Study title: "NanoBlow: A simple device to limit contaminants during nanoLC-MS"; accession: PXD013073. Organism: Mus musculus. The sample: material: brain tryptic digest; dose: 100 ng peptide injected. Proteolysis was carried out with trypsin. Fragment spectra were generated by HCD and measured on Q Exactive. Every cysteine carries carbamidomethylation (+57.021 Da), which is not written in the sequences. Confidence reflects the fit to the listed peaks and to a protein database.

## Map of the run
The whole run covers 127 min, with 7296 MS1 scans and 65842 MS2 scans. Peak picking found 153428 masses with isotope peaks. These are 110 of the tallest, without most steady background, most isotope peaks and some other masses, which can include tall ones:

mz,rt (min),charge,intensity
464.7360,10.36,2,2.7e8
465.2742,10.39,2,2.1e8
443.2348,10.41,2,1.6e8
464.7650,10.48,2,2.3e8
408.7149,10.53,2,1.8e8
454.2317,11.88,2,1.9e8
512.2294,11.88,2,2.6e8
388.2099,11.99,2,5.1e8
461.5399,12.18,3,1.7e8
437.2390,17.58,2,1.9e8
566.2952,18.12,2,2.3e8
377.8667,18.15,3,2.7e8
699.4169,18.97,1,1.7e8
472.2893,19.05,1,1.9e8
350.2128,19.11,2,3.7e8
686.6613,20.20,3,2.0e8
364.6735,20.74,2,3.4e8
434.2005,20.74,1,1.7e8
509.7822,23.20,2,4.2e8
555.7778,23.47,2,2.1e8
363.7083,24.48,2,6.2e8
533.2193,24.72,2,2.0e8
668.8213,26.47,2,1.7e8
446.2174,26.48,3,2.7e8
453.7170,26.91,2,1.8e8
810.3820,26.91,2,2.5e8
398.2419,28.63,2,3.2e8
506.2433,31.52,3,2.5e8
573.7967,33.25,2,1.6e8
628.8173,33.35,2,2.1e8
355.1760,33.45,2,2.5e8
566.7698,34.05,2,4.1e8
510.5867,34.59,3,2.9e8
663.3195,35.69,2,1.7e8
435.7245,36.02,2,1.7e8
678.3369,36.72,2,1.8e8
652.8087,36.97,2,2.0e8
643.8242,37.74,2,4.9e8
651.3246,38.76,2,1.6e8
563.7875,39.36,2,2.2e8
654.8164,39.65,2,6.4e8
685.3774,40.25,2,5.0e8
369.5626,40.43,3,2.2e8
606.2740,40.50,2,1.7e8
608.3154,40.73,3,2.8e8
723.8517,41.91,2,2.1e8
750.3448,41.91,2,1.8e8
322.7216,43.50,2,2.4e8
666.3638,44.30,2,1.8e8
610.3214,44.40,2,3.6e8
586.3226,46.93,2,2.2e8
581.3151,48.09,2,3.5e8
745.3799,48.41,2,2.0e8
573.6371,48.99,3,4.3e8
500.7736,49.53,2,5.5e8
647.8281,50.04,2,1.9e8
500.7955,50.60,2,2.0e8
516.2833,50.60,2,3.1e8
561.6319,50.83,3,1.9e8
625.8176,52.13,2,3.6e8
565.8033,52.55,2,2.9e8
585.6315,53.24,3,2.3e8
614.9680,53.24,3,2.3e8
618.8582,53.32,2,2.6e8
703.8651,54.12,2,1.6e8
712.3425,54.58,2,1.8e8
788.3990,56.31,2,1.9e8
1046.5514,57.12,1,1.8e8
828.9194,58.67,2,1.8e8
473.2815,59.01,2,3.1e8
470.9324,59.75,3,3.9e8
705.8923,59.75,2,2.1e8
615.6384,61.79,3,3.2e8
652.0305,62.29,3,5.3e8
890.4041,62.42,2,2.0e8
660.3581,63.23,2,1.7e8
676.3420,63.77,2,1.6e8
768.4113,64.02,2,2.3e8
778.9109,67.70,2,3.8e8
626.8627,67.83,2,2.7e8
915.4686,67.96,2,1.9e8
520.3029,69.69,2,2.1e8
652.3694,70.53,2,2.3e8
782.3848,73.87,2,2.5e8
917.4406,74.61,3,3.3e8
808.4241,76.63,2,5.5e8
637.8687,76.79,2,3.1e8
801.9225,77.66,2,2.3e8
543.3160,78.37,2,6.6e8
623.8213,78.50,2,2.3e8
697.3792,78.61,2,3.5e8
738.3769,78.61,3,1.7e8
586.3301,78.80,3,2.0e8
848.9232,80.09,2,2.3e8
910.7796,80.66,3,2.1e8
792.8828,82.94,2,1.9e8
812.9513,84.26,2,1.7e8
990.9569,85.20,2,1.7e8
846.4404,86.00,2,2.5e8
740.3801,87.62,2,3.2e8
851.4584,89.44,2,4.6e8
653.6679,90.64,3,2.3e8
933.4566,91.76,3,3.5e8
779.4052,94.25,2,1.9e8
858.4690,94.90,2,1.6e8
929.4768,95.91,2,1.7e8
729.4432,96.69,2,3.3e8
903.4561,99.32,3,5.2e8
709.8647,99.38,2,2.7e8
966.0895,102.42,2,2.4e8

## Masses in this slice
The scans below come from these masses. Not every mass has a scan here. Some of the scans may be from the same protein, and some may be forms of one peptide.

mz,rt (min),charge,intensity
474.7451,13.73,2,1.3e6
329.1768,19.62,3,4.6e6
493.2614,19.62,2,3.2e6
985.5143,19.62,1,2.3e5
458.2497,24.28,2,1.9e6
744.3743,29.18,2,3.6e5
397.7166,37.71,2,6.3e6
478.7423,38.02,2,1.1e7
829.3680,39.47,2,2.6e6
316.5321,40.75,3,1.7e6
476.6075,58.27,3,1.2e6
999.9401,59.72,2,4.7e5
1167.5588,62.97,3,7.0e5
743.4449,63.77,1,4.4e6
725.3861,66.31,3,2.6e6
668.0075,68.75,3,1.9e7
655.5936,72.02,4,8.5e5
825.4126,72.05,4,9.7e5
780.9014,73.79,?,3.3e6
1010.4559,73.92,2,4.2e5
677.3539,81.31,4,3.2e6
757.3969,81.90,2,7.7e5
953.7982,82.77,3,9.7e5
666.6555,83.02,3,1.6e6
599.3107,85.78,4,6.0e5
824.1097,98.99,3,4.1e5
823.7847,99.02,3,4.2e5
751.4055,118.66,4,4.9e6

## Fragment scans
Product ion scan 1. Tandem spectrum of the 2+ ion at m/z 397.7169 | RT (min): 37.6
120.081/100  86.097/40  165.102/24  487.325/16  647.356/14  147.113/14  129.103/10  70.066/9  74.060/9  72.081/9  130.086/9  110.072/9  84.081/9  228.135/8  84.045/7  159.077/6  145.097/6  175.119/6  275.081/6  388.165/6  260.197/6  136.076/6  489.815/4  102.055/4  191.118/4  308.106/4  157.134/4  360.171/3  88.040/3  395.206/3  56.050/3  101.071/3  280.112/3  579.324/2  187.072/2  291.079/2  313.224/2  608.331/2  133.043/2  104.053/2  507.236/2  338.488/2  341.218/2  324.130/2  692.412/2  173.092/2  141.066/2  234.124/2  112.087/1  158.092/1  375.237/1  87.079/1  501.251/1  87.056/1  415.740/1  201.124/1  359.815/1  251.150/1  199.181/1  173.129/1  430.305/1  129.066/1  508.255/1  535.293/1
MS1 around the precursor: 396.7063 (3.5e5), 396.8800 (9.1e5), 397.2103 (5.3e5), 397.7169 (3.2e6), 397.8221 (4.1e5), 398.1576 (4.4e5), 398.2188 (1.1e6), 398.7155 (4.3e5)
Peak labels:
147.113	y1
260.197	y2
430.305	y4
487.325	y5
647.356	y6
308.106	b2
129.103	y1-H2O
130.086	y1-NH3
280.112	a2
228.135	internal-GGL
275.081	internal-CGG
341.218	internal-GGLI
388.165	internal-CGGL
84.081	imm K-NH3
86.097	imm L/I
120.081	imm F
133.043	imm C(cam)
Interpretation: FCGGLIK (confidence 98%)
Source protein: Electrogenic sodium bicarbonate cotransporter 1 (Slc4a4, O88343)

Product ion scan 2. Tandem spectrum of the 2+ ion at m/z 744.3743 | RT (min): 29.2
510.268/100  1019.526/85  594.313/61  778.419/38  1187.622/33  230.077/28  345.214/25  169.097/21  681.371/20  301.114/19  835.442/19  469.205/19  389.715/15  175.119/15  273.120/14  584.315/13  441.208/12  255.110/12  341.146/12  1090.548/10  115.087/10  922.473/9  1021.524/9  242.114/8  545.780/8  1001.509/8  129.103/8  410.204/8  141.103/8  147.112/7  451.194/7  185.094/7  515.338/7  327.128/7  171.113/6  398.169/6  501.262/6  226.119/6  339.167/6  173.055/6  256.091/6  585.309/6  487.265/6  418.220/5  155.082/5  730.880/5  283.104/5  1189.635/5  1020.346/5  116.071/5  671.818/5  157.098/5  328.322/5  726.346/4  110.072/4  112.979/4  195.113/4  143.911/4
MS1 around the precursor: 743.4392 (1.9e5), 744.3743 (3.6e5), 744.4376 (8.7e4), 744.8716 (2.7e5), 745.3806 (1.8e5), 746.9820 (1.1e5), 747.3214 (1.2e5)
Peak labels:
175.119	y1
487.265	y5
584.315	y6
681.371	y7
778.419	y8
389.715	y8(2+)
835.442	y9
418.220	y9(2+)
922.473	y10
1019.526	y11
510.268	y11(2+)
545.780	y12(2+)
1187.622	y13
594.313	y13(2+)
173.055	b2
230.077	b3
301.114	b4
398.169	b5
469.205	b6
1001.509	y11-H2O
501.262	y11-H2O(2+)
585.309	y13-H2O(2+)
283.104	b4-H2O
451.194	b6-H2O
273.120	a4
441.208	a6
141.103	internal-AP-CO
155.082	internal-GP
157.098	internal-PS-CO
169.097	internal-AP
185.094	internal-PS
195.113	internal-PP
226.119	internal-GAP
242.114	internal-PSG
339.167	internal-PSGP
341.146	internal-DGAP
410.204	internal-PAPSG
Interpretation: GDGAPAPSGPPPPGTGR (confidence 99%)
Source protein: Receptor expression-enhancing protein 1 (Reep1, Q8BGH4)

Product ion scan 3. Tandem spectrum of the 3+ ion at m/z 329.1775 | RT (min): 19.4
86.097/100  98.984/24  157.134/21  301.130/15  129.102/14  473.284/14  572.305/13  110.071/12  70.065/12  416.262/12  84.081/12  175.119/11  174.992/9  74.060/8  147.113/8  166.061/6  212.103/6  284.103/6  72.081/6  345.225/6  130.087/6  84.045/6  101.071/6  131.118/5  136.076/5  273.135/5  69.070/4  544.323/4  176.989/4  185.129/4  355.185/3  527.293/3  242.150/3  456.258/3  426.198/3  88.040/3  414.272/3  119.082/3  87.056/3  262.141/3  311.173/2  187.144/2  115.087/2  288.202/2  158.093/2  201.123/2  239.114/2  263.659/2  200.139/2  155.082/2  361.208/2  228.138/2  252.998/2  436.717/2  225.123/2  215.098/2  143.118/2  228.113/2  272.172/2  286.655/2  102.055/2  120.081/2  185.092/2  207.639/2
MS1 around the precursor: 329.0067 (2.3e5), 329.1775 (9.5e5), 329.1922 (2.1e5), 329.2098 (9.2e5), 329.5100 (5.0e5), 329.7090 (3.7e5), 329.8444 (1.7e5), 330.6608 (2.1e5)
Peak labels:
147.113	y1
74.060	y1(2+)
262.141	y2
361.208	y3
572.305	y5
286.655	y5(2+)
355.185	y6(2+)
436.717	y7(2+)
129.102	y1-H2O
130.087	y1-NH3
212.103	internal-PN
273.135	internal-YH-CO
301.130	internal-YH
311.173	internal-PNV
426.198	internal-PNVD
70.065	imm P
72.081	imm V
84.081	imm K-NH3
86.097	imm L/I
87.056	imm N
88.040	imm D
110.071	imm H
136.076	imm Y
Interpretation: IYHPNVDK (confidence 99%)
Source protein: Ubiquitin-conjugating enzyme E2 N (Ube2n, P61089)

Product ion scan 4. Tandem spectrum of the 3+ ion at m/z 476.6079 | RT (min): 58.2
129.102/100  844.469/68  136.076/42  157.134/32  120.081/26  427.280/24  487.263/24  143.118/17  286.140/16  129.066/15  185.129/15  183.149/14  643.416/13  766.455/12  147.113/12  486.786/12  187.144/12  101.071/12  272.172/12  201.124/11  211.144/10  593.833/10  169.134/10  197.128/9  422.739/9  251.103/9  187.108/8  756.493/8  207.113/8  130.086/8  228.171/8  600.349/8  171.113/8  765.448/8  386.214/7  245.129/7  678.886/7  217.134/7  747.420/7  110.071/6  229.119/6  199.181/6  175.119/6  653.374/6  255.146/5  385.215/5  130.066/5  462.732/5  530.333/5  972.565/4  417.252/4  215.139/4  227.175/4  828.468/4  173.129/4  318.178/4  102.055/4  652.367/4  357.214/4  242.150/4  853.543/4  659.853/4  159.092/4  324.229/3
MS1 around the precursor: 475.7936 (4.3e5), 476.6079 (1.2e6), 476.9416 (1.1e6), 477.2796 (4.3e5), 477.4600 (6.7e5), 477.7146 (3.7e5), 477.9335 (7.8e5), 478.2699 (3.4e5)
Peak labels:
175.119	y1
272.172	y2
386.214	y3
487.263	y4
600.349	y5
747.420	y6
844.469	y7
422.739	y7(2+)
972.565	y8
486.786	y8(2+)
593.833	y10(2+)
678.886	y12(2+)
129.066	b2
242.150	b3
828.468	b8
255.146	y2-NH3
101.071	a2
286.140	internal-GLD
120.081	imm F
Interpretation: AGLDVKPFITNPR (confidence 99%)
Source protein: Aspartoacylase (Aspa, Q8R3P0)

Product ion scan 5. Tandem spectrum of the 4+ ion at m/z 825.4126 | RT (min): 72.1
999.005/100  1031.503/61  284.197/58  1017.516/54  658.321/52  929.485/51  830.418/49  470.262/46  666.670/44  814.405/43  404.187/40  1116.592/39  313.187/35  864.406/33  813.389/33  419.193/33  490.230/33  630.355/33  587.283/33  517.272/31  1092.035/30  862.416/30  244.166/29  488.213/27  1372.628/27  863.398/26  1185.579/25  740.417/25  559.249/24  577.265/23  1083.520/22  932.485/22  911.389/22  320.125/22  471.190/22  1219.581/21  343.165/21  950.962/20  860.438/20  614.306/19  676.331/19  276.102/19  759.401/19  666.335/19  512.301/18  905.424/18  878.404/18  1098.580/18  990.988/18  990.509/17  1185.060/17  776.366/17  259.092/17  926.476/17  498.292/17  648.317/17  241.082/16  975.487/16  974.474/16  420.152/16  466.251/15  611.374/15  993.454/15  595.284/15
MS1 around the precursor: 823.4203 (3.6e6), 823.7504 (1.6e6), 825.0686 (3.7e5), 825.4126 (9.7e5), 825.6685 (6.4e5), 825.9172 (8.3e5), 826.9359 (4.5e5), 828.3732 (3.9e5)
Peak labels: none
Interpretation: unknown
Part of the spectrum fits: IAQLEEELEEEQGNTELINDR, 3+, precursor 824.73. Ions: b3 313.187, y3 404.187, y4 517.272, y5 630.355, y6 759.401

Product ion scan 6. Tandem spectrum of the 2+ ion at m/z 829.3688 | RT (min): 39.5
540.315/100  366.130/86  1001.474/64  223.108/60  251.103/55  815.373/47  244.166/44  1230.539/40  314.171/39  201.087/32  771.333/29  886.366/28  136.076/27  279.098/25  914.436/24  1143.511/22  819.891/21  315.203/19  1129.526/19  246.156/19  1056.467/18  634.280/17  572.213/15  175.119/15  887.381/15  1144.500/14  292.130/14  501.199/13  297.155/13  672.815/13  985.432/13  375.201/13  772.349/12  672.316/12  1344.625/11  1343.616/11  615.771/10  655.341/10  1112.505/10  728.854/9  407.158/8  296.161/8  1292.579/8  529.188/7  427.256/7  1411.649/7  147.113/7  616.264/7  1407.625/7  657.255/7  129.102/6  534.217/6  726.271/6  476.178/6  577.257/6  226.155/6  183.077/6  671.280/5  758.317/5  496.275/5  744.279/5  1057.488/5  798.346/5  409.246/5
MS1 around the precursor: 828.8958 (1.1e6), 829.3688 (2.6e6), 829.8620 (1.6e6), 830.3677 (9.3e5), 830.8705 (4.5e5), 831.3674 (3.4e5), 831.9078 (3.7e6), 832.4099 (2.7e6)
Peak labels:
147.113	y1
244.166	y2
315.203	y3
540.315	y6
655.341	y7
815.373	y8
914.436	y9
1001.474	y10
1129.526	y11
1407.625	y13
251.103	b2
366.130	b3
657.255	b5
744.279	b6
129.102	y1-H2O
226.155	y2-H2O
798.346	y8-NH3
1112.505	y11-NH3
726.271	b6-H2O
223.108	a2
279.098	internal-YD
292.130	internal-YQ
297.155	internal-PGAA
407.158	internal-DYQ
136.076	imm Y
Interpretation: SYDYQSVCDPGAAPK (confidence 99%)
Source protein: Voltage-dependent calcium channel subunit alpha-2/delta-1 (Cacna2d1, O08532)
Probably mixed in: EALLSSAVDHGSDEAR, 2+, precursor 828.90. Ions: y1 175.119, b2 201.087, y2 246.156, b3 314.171, y3 375.201, b4 427.256, y5 577.257, y6 634.280, y8 886.366, y9 985.432, y10 1056.467, y11 1143.511, y12 1230.539, y13 1343.616

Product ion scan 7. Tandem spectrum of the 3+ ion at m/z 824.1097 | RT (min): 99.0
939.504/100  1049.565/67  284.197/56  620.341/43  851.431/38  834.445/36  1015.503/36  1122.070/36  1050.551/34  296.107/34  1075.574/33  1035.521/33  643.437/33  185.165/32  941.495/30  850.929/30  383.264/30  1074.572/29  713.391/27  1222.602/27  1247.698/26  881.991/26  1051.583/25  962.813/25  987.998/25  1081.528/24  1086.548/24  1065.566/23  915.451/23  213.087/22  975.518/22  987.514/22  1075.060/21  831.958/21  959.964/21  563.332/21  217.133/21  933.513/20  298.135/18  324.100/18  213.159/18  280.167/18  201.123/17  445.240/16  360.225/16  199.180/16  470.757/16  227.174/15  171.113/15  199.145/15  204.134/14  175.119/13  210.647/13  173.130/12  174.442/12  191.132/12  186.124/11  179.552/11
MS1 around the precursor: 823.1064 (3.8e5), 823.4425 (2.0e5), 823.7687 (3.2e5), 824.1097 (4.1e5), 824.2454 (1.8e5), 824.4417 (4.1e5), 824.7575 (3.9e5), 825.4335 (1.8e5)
Peak labels:
204.134	y2
360.225	y4
620.341	y6
834.445	y8
851.431	y16(2+)
987.998	y19(2+)
171.113	b2
284.197	b3
383.264	b4
186.124	y2-H2O
1035.521	y20-H2O(2+)
Interpretation: GLIVIVSSPGGLQHMFN(+0.98)VPYGVGK (confidence 85%)
Source protein: Dehydrogenase/reductase SDR family member 1 (Dhrs1, Q99L04)

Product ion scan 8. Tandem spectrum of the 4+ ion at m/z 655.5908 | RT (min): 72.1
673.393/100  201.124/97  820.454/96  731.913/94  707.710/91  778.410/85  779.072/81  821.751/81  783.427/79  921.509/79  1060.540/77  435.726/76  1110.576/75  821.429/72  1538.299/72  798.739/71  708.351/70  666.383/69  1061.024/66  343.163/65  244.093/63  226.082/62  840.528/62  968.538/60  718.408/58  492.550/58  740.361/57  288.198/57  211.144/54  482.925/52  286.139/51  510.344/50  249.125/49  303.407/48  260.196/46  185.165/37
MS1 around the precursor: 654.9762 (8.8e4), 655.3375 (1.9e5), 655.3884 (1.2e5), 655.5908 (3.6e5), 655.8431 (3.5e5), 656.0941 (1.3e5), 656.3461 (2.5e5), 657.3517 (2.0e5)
Peak labels:
260.196	y2
510.344	y4
968.538	y8
731.913	y12(2+)
1060.540	y17(2+)
778.410	y19(3+)
821.429	y20(3+)
286.139	b3
343.163	internal-VEN
Interpretation: GVENVYTQHQPFLHETLDHLIK as its M+1 isotope (confidence 60%); or GVEN(+0.98)VYTQHQPFLHETLDHLIK (confidence 10%); or GVENVYTQ(+0.98)HQPFLHETLDHLIK (confidence 10%); or GVENVYTQHQ(+0.98)PFLHETLDHLIK (confidence 5%)
Source protein: Vacuolar protein sorting-associated protein 45 (Vps45, P97390)

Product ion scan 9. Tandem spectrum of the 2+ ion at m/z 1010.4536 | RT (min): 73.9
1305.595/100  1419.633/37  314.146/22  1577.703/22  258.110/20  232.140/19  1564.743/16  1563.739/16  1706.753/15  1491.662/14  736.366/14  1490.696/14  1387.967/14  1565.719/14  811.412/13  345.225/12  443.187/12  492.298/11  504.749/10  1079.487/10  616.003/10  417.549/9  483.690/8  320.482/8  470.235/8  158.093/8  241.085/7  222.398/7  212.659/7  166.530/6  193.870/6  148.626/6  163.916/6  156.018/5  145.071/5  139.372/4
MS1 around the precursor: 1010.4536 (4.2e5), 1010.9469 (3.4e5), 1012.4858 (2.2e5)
Peak labels:
232.140	y2
345.225	y3
492.298	y4
736.366	y6
1079.487	y9
1305.595	y11
1419.633	y12
1490.696	y13
1577.703	y14
1706.753	y15
314.146	b3
443.187	b4
158.093	a2
258.110	internal-QE
Interpretation: NAQESANPEDEVDEFLGR (confidence 99%)
Source protein: Adenylate cyclase type 5 (Adcy5, P84309)

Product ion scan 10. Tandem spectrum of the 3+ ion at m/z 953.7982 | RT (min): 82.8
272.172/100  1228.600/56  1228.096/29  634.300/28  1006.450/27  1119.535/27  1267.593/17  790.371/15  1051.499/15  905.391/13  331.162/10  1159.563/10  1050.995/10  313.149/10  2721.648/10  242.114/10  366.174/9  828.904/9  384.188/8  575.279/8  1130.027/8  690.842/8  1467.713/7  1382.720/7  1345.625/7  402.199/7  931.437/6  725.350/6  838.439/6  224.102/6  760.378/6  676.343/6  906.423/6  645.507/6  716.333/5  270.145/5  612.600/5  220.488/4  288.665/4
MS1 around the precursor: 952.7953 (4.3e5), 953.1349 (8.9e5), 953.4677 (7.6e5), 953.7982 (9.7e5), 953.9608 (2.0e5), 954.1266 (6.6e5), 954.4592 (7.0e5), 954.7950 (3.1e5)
Peak labels:
272.172	y2
575.279	y5
790.371	y7
905.391	y8
1006.450	y9
1119.535	y10
676.343	b6
1267.593	b11
634.300	b11(2+)
690.842	b12(2+)
1467.713	b13
725.350	b13-H2O(2+)
1228.096	b22-H2O(2+)
1228.600	b22-H2O(2+) isotope
Interpretation: NPVVHEFESVELSCIITDSQTSDPR (confidence 90%)
Source protein: Junctional adhesion molecule C (Jam3, Q9D8B7)

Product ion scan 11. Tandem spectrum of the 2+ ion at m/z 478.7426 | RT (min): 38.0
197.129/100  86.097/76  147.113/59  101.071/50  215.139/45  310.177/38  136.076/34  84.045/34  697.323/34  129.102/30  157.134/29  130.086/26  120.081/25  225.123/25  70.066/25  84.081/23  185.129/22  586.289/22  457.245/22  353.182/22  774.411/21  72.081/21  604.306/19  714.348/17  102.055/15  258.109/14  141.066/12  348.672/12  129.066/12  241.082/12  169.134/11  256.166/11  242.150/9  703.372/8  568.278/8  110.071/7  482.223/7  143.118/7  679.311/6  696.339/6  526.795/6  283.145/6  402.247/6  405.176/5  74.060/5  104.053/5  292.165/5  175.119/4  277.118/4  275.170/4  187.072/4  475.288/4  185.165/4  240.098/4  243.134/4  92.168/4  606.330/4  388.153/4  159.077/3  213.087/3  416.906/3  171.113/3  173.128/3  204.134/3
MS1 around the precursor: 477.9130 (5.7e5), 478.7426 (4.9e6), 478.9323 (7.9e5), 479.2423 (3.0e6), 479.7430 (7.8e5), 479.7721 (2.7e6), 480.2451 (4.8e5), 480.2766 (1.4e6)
Peak labels:
147.113	y1
310.177	y2
457.245	y3
586.289	y4
714.348	y5
243.134	b2
129.102	y1-H2O
130.086	y1-NH3
292.165	y2-H2O
568.278	y4-H2O
696.339	y5-H2O
697.323	y5-NH3
348.672	y5-H2O(2+)
225.123	b2-H2O
353.182	b3-H2O
482.223	b4-H2O
102.055	a1
215.139	a2
240.098	internal-QE-H2O
242.150	internal-LQ
258.109	internal-QE
277.118	internal-EF
405.176	internal-QEF
84.045	imm E-H2O
84.081	imm K-NH3
86.097	imm L/I
101.071	imm Q
120.081	imm F
136.076	imm Y
Interpretation: ELQEFYK (confidence 99%)
Source protein: CD9 antigen (Cd9, P40240)

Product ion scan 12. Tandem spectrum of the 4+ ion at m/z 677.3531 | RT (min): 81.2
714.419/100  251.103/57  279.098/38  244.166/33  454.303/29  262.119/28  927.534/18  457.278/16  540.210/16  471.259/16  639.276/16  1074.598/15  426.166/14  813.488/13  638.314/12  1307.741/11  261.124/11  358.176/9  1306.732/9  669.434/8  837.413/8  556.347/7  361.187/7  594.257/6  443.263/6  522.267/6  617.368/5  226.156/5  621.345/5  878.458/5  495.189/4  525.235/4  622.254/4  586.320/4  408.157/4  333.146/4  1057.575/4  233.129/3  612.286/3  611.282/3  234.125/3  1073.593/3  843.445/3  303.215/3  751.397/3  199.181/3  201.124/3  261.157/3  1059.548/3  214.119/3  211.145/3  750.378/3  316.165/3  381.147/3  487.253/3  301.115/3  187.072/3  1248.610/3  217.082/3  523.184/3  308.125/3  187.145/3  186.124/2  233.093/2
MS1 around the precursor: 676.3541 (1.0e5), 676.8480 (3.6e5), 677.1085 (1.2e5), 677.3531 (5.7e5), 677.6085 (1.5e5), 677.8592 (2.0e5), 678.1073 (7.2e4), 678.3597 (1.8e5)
Peak labels:
261.157	y2
522.267	y4
621.345	y5
750.378	y6
837.413	y7
1073.593	b9
878.458	b15(2+)
358.176	y3-NH3
1074.598	b9 isotope
Interpretation: KQLLESFQVKPCPEAISEVFNNK as its M+1 isotope (confidence 35%); or KQ(+0.98)LLESFQVKPCPEAISEVFNNK (confidence 20%); or KQLLESFQ(+0.98)VKPCPEAISEVFNNK (confidence 15%)
Source protein: CD9 antigen (Cd9, P40240), if the peptide is right

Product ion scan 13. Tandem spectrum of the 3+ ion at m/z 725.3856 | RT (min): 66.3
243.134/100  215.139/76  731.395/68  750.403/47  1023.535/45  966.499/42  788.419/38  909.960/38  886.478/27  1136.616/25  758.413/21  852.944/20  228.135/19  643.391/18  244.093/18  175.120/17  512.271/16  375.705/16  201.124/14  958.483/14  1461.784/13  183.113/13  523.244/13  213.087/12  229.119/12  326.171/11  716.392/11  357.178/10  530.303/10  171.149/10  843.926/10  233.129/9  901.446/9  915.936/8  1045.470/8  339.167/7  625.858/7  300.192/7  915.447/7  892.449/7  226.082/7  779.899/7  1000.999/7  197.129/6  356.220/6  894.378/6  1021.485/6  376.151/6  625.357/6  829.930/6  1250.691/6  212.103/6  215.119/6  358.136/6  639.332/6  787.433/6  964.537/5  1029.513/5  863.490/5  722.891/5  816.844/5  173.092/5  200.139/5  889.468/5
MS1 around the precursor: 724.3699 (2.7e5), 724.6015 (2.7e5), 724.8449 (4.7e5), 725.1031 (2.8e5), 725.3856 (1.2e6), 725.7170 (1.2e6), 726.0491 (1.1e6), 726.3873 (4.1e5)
Peak labels:
175.120	y1
530.303	y4
643.391	y5
758.413	y6
886.478	y7
1023.535	y8
512.271	y8(2+)
1136.616	y9
625.357	y10(2+)
1461.784	y12
731.395	y12(2+)
788.419	y13(2+)
852.944	y14(2+)
909.960	y15(2+)
966.499	y16(2+)
243.134	b2
356.220	b3
722.891	y12-NH3(2+)
779.899	y13-NH3(2+)
843.926	y14-H2O(2+)
901.446	y15-NH3(2+)
1021.485	b9-NH3
215.139	a2
200.139	internal-LN-CO
201.124	internal-DI-CO
212.103	internal-NP
213.087	internal-PD
226.082	internal-NE-H2O
228.135	internal-LN
229.119	internal-DI
244.093	internal-NE
326.171	internal-PDI
339.167	internal-ELN-H2O
357.178	internal-ELN
358.136	internal-NEN
625.858	y10(2+) isotope
Interpretation: LELNENPDILHQDIQQVR (confidence 99%)
Source protein: Clavesin-1 (Clvs1, Q9D4C9)

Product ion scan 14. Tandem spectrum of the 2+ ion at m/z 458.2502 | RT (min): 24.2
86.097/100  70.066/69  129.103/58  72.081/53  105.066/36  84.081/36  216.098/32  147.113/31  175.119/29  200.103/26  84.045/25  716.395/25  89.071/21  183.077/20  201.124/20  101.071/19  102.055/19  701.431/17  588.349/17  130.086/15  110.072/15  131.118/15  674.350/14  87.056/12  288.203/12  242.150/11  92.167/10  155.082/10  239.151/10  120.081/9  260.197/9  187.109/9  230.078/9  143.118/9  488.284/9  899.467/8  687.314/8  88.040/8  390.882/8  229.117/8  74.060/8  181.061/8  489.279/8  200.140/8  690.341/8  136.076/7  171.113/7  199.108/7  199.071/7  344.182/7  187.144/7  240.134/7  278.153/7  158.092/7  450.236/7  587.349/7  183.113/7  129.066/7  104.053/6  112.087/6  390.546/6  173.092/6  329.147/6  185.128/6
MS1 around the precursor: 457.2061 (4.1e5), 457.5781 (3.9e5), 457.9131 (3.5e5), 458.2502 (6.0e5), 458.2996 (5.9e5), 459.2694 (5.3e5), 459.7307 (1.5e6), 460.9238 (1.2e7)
Peak labels:
175.119	y1
288.203	y2
488.284	y4
587.349	y5
716.395	y6
200.103	b2
329.147	b3
158.092	y1-NH3
183.077	b2-NH3
72.081	imm V
84.045	imm E-H2O
86.097	imm L/I
101.071	imm Q
102.055	imm E
112.087	imm R-NH3
Interpretation: AQEVAELR (confidence 98%)
Source protein: CAP-Gly domain-containing linker protein 1 (Clip1, Q922J3)

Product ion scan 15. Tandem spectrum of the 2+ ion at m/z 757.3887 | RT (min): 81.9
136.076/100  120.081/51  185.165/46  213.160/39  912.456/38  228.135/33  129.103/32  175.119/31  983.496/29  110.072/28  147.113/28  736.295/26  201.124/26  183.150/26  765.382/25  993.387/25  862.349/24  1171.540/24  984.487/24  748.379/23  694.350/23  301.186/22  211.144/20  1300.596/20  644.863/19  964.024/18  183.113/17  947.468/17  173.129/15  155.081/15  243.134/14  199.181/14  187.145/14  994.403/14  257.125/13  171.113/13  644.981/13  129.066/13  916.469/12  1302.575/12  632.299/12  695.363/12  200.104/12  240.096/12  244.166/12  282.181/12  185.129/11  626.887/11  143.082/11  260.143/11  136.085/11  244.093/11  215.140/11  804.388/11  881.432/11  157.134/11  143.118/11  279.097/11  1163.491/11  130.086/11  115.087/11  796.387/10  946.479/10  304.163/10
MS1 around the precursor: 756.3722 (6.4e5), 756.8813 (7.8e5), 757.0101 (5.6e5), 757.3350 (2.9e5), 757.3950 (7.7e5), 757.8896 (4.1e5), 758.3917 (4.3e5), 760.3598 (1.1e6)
Peak labels:
175.119	y1
304.163	y2
694.350	y6
765.382	y7
912.456	y8
983.496	y9
1171.540	y11
1300.596	y12
213.160	b2
748.379	b7
185.165	a2
120.081	imm F
Interpretation: VLEGMAFAGFVSER as its M+1 isotope (confidence 90%)

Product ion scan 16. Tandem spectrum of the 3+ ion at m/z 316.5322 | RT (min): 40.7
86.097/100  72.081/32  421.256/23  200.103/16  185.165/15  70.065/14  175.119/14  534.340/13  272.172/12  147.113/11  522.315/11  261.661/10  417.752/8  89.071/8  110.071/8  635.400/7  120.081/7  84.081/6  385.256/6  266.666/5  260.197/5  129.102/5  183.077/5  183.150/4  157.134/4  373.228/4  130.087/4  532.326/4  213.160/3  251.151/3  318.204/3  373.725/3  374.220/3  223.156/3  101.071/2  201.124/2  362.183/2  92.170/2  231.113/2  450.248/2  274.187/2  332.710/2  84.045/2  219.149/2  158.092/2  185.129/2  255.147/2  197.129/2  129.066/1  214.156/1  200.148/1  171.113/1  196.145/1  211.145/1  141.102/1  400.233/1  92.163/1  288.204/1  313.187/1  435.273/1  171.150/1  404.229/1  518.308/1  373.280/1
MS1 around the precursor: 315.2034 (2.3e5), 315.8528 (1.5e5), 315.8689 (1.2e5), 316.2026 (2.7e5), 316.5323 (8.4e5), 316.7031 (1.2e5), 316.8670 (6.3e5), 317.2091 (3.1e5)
Peak labels:
175.119	y1
272.172	y2
385.256	y3
522.315	y4
261.661	y4(2+)
635.400	y5
318.204	y5(2+)
417.752	y7(2+)
185.129	b2
313.187	b3
158.092	y1-NH3
255.147	y2-NH3
157.134	a2
183.150	internal-IP-CO
200.103	internal-AQ
211.145	internal-IP
223.156	internal-IH-CO
251.151	internal-IH
450.248	internal-AQIH
70.065	imm P
84.045	imm Q-NH3
86.097	imm L/I
101.071	imm Q
110.071	imm H
Interpretation: LAQIHIPR (confidence 99%)
Source protein: Alpha-1-antitrypsin 1-5 (Serpina1e, Q00898)

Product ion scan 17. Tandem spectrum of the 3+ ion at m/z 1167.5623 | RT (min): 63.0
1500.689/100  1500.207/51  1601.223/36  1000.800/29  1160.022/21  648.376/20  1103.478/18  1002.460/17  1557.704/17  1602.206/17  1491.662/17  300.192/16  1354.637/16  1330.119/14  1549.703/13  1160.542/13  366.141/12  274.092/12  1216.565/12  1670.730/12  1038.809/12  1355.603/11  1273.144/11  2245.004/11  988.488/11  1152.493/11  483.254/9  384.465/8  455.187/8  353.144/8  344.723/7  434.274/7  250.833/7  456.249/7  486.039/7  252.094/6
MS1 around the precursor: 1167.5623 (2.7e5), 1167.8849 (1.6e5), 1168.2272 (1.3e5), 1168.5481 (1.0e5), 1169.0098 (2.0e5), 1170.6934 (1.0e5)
Peak labels:
1354.637	y12
1670.730	y15
1002.460	y18(2+)
1160.022	y21(2+)
1216.565	y22(2+)
1330.119	y24(2+)
1500.689	y27(2+)
1557.704	y28(2+)
1601.223	y29(2+)
300.192	b3
1491.662	y27-H2O(2+)
483.254	b5-H2O
Interpretation: SVISNPN(+0.98)ENLINSNPVHNSDSANTEQAYLSDR (confidence 65%); or SVISN(+0.98)PNENLINSNPVHNSDSANTEQAYLSDR (confidence 10%); or SVISNPNEN(+0.98)LINSNPVHNSDSANTEQAYLSDR (confidence 5%)
The site of the modification is ambiguous.
Source protein: BTB/POZ domain-containing protein 8 (Btbd8, D3YUB6), if the peptide is right

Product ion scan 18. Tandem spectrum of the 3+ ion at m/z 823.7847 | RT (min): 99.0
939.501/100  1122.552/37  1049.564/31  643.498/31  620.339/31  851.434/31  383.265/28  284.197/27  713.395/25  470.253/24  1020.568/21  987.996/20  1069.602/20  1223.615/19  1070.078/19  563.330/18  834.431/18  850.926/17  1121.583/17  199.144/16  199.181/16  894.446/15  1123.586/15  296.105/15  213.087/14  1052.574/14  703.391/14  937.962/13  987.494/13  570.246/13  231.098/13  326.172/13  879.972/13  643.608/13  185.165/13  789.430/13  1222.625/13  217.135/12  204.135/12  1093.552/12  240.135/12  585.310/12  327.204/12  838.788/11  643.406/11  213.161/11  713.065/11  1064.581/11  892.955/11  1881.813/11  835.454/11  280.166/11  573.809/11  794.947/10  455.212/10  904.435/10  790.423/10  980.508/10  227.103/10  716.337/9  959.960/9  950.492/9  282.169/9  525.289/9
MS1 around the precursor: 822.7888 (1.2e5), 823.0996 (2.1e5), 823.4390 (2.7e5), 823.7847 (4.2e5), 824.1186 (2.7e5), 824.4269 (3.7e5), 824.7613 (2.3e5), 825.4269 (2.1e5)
Compared with scan 7, this peptide measures about 0.97 Da lighter. The peaks in common include scan 7's b3, b4, y2 and y6. Shifted by that mass, divided by the ion's charge: scan 7's y16(2+) to 850.926, y19(2+) to 987.494.
Peak labels:
204.135	y2
620.339	y6
980.508	y9
850.926	y16(2+)
894.446	y17(2+)
937.962	y18(2+)
987.494	y19(2+)
284.197	b3
383.265	b4
851.434	y16(2+) isotope
987.996	y19(2+) isotope
Interpretation: GLIVIVSSPGGLQHMFNVPYGVGK (confidence 90%)
Source protein: Dehydrogenase/reductase SDR family member 1 (Dhrs1, Q99L04)

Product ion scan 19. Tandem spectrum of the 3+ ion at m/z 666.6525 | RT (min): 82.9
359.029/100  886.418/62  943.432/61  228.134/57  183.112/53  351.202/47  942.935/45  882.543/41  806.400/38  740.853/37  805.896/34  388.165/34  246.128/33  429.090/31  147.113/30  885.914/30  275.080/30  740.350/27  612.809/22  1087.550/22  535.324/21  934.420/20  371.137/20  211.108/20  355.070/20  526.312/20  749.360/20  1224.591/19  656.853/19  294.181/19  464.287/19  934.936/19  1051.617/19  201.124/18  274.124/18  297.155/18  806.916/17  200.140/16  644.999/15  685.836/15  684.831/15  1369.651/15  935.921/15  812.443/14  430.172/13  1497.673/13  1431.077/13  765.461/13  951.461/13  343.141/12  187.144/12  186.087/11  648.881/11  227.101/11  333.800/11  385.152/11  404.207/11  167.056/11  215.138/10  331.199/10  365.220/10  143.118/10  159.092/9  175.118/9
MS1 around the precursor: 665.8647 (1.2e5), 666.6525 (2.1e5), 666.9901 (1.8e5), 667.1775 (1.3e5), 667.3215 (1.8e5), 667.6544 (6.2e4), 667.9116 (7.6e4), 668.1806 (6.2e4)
Peak labels:
147.113	y1
294.181	y2
351.202	y3
464.287	y4
535.324	y5
1087.550	y9
1224.591	y10
612.809	y10(2+)
684.831	y12(2+)
749.360	y13(2+)
805.896	y14(2+)
885.914	y15(2+)
942.935	y16(2+)
228.134	b2
388.165	b3
740.350	y13-H2O(2+)
740.853	y13-NH3(2+)
934.420	y16-NH3(2+)
211.108	b2-NH3
371.137	b3-NH3
200.140	a2
806.400	y14(2+) isotope
886.418	y15(2+) isotope
943.432	y16(2+) isotope
Interpretation: INCLEGSHEFFEAIGFK (confidence 99%)
Source protein: UBX domain-containing protein 6 (Ubxn6, Q99PL6)

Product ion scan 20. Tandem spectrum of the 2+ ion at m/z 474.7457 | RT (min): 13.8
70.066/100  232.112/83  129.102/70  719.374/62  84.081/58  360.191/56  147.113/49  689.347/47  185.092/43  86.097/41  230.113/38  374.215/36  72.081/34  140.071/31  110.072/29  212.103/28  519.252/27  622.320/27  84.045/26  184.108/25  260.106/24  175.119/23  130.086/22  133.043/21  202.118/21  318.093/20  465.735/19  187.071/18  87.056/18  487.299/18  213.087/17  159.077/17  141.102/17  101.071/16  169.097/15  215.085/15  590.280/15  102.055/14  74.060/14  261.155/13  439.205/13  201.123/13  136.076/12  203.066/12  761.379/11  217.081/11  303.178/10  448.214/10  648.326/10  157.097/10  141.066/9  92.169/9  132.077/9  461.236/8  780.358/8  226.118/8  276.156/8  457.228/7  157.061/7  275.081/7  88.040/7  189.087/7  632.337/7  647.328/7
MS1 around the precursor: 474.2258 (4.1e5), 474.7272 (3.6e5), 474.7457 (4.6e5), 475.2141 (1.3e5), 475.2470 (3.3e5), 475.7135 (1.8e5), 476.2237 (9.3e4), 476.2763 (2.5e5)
Peak labels:
147.113	y1
261.155	y2
622.320	y5
719.374	y6
360.191	y6(2+)
230.113	b2
129.102	y1-H2O
130.086	y1-NH3
212.103	b2-H2O
213.087	b2-NH3
101.071	a1
202.118	a2
465.735	precursor-H2O(2+)
70.066	imm P
74.060	imm T
84.045	imm Q-NH3
84.081	imm K-NH3
87.056	imm N
136.076	imm Y
Interpretation: QTPPTYNK (confidence 95%)
Source protein: V-type proton ATPase 116 kDa subunit a 1 (Atp6v0a1, Q9Z1G4)

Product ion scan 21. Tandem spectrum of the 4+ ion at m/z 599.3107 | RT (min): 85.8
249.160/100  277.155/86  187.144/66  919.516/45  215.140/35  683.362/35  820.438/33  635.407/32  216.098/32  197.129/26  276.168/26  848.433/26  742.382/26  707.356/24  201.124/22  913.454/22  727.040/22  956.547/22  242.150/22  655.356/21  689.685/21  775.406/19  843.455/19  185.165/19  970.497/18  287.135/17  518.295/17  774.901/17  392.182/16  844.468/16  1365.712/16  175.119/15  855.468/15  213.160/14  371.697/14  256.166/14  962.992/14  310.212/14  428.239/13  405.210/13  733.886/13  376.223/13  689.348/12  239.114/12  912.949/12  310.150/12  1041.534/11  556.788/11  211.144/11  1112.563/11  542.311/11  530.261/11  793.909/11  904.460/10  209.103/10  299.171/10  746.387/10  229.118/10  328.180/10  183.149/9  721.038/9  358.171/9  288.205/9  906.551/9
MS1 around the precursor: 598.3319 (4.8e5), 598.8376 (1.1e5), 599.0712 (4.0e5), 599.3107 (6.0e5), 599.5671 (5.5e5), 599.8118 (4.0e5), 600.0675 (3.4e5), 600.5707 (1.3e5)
Peak labels:
175.119	y1
288.205	y2
906.551	y8
746.387	y13(2+)
774.901	y14(2+)
848.433	y15(2+)
912.949	y16(2+)
727.040	y20(3+)
216.098	b2
287.135	b3
358.171	b4
775.406	y14(2+) isotope
913.454	y16(2+) isotope
Interpretation: SQAALVEFGADFDHSAIPIHIR (confidence 99%)
Source protein: PNMA family member 8B (Pnma8b, G3X9N3)
Probably mixed in: LTLYDIAHTPGVAADLSHIETR, 4+, precursor 599.07. Ions: b2 215.140, y2 276.168, y3 405.210, y4 518.295, y5 655.356, y6 742.382, y7 855.468, y8 970.497, y9 1041.534, y10 1112.563, y13 1365.712

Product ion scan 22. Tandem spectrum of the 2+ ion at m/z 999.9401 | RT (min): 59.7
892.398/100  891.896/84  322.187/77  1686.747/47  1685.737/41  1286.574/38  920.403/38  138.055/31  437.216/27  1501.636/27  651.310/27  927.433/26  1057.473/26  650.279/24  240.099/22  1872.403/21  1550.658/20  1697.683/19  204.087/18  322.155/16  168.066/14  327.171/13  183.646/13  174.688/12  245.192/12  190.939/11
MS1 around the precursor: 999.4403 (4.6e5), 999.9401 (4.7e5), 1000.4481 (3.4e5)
Peak labels:
322.187	y2
437.216	y3
651.310	y5
927.433	y7
1286.574	y10
1686.747	y14
892.398	y15(2+)
Interpretation: ASGPPSSETQ(+0.98)EEFVDDFR (confidence 65%)
Source protein: CAP-Gly domain-containing linker protein 1 (Clip1, Q922J3), if the peptide is right

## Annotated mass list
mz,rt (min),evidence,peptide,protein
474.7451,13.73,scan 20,QTPPTYNK,Atp6v0a1
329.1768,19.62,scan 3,IYHPNVDK,Ube2n
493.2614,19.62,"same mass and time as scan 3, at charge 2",IYHPNVDK,Ube2n
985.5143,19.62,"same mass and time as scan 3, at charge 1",IYHPNVDK,Ube2n
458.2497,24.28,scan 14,AQEVAELR,Clip1
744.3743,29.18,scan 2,GDGAPAPSGPPPPGTGR,Reep1
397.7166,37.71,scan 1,FCGGLIK,Slc4a4
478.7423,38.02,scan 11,ELQEFYK,Cd9
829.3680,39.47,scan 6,SYDYQSVCDPGAAPK,Cacna2d1
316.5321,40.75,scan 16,LAQIHIPR,Serpina1e
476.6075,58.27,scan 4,AGLDVKPFITNPR,Aspa
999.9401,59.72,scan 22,ASGPPSSETQ(+0.98)EEFVDDFR (uncertain),"Clip1, if the peptide is right"
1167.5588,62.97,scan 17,SVISNPN(+0.98)ENLINSNPVHNSDSANTEQAYLSDR (uncertain),"Btbd8, if the peptide is right"
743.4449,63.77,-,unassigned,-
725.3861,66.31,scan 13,LELNENPDILHQDIQQVR,Clvs1
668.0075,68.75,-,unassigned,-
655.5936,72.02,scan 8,GVENVYTQHQPFLHETLDHLIK as its M+1 isotope (modification uncertain),Vps45
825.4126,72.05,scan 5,unassigned,-
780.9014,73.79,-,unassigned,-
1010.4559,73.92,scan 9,NAQESANPEDEVDEFLGR,Adcy5
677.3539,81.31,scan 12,KQLLESFQVKPCPEAISEVFNNK as its M+1 isotope (only a guess),"Cd9, if the peptide is right"
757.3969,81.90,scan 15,VLEGMAFAGFVSER as its M+1 isotope,-
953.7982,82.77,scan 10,NPVVHEFESVELSCIITDSQTSDPR,Jam3
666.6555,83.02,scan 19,INCLEGSHEFFEAIGFK,Ubxn6
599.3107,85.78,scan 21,SQAALVEFGADFDHSAIPIHIR,Pnma8b
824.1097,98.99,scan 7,GLIVIVSSPGGLQHMFN(+0.98)VPYGVGK,Dhrs1
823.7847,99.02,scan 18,GLIVIVSSPGGLQHMFNVPYGVGK,Dhrs1
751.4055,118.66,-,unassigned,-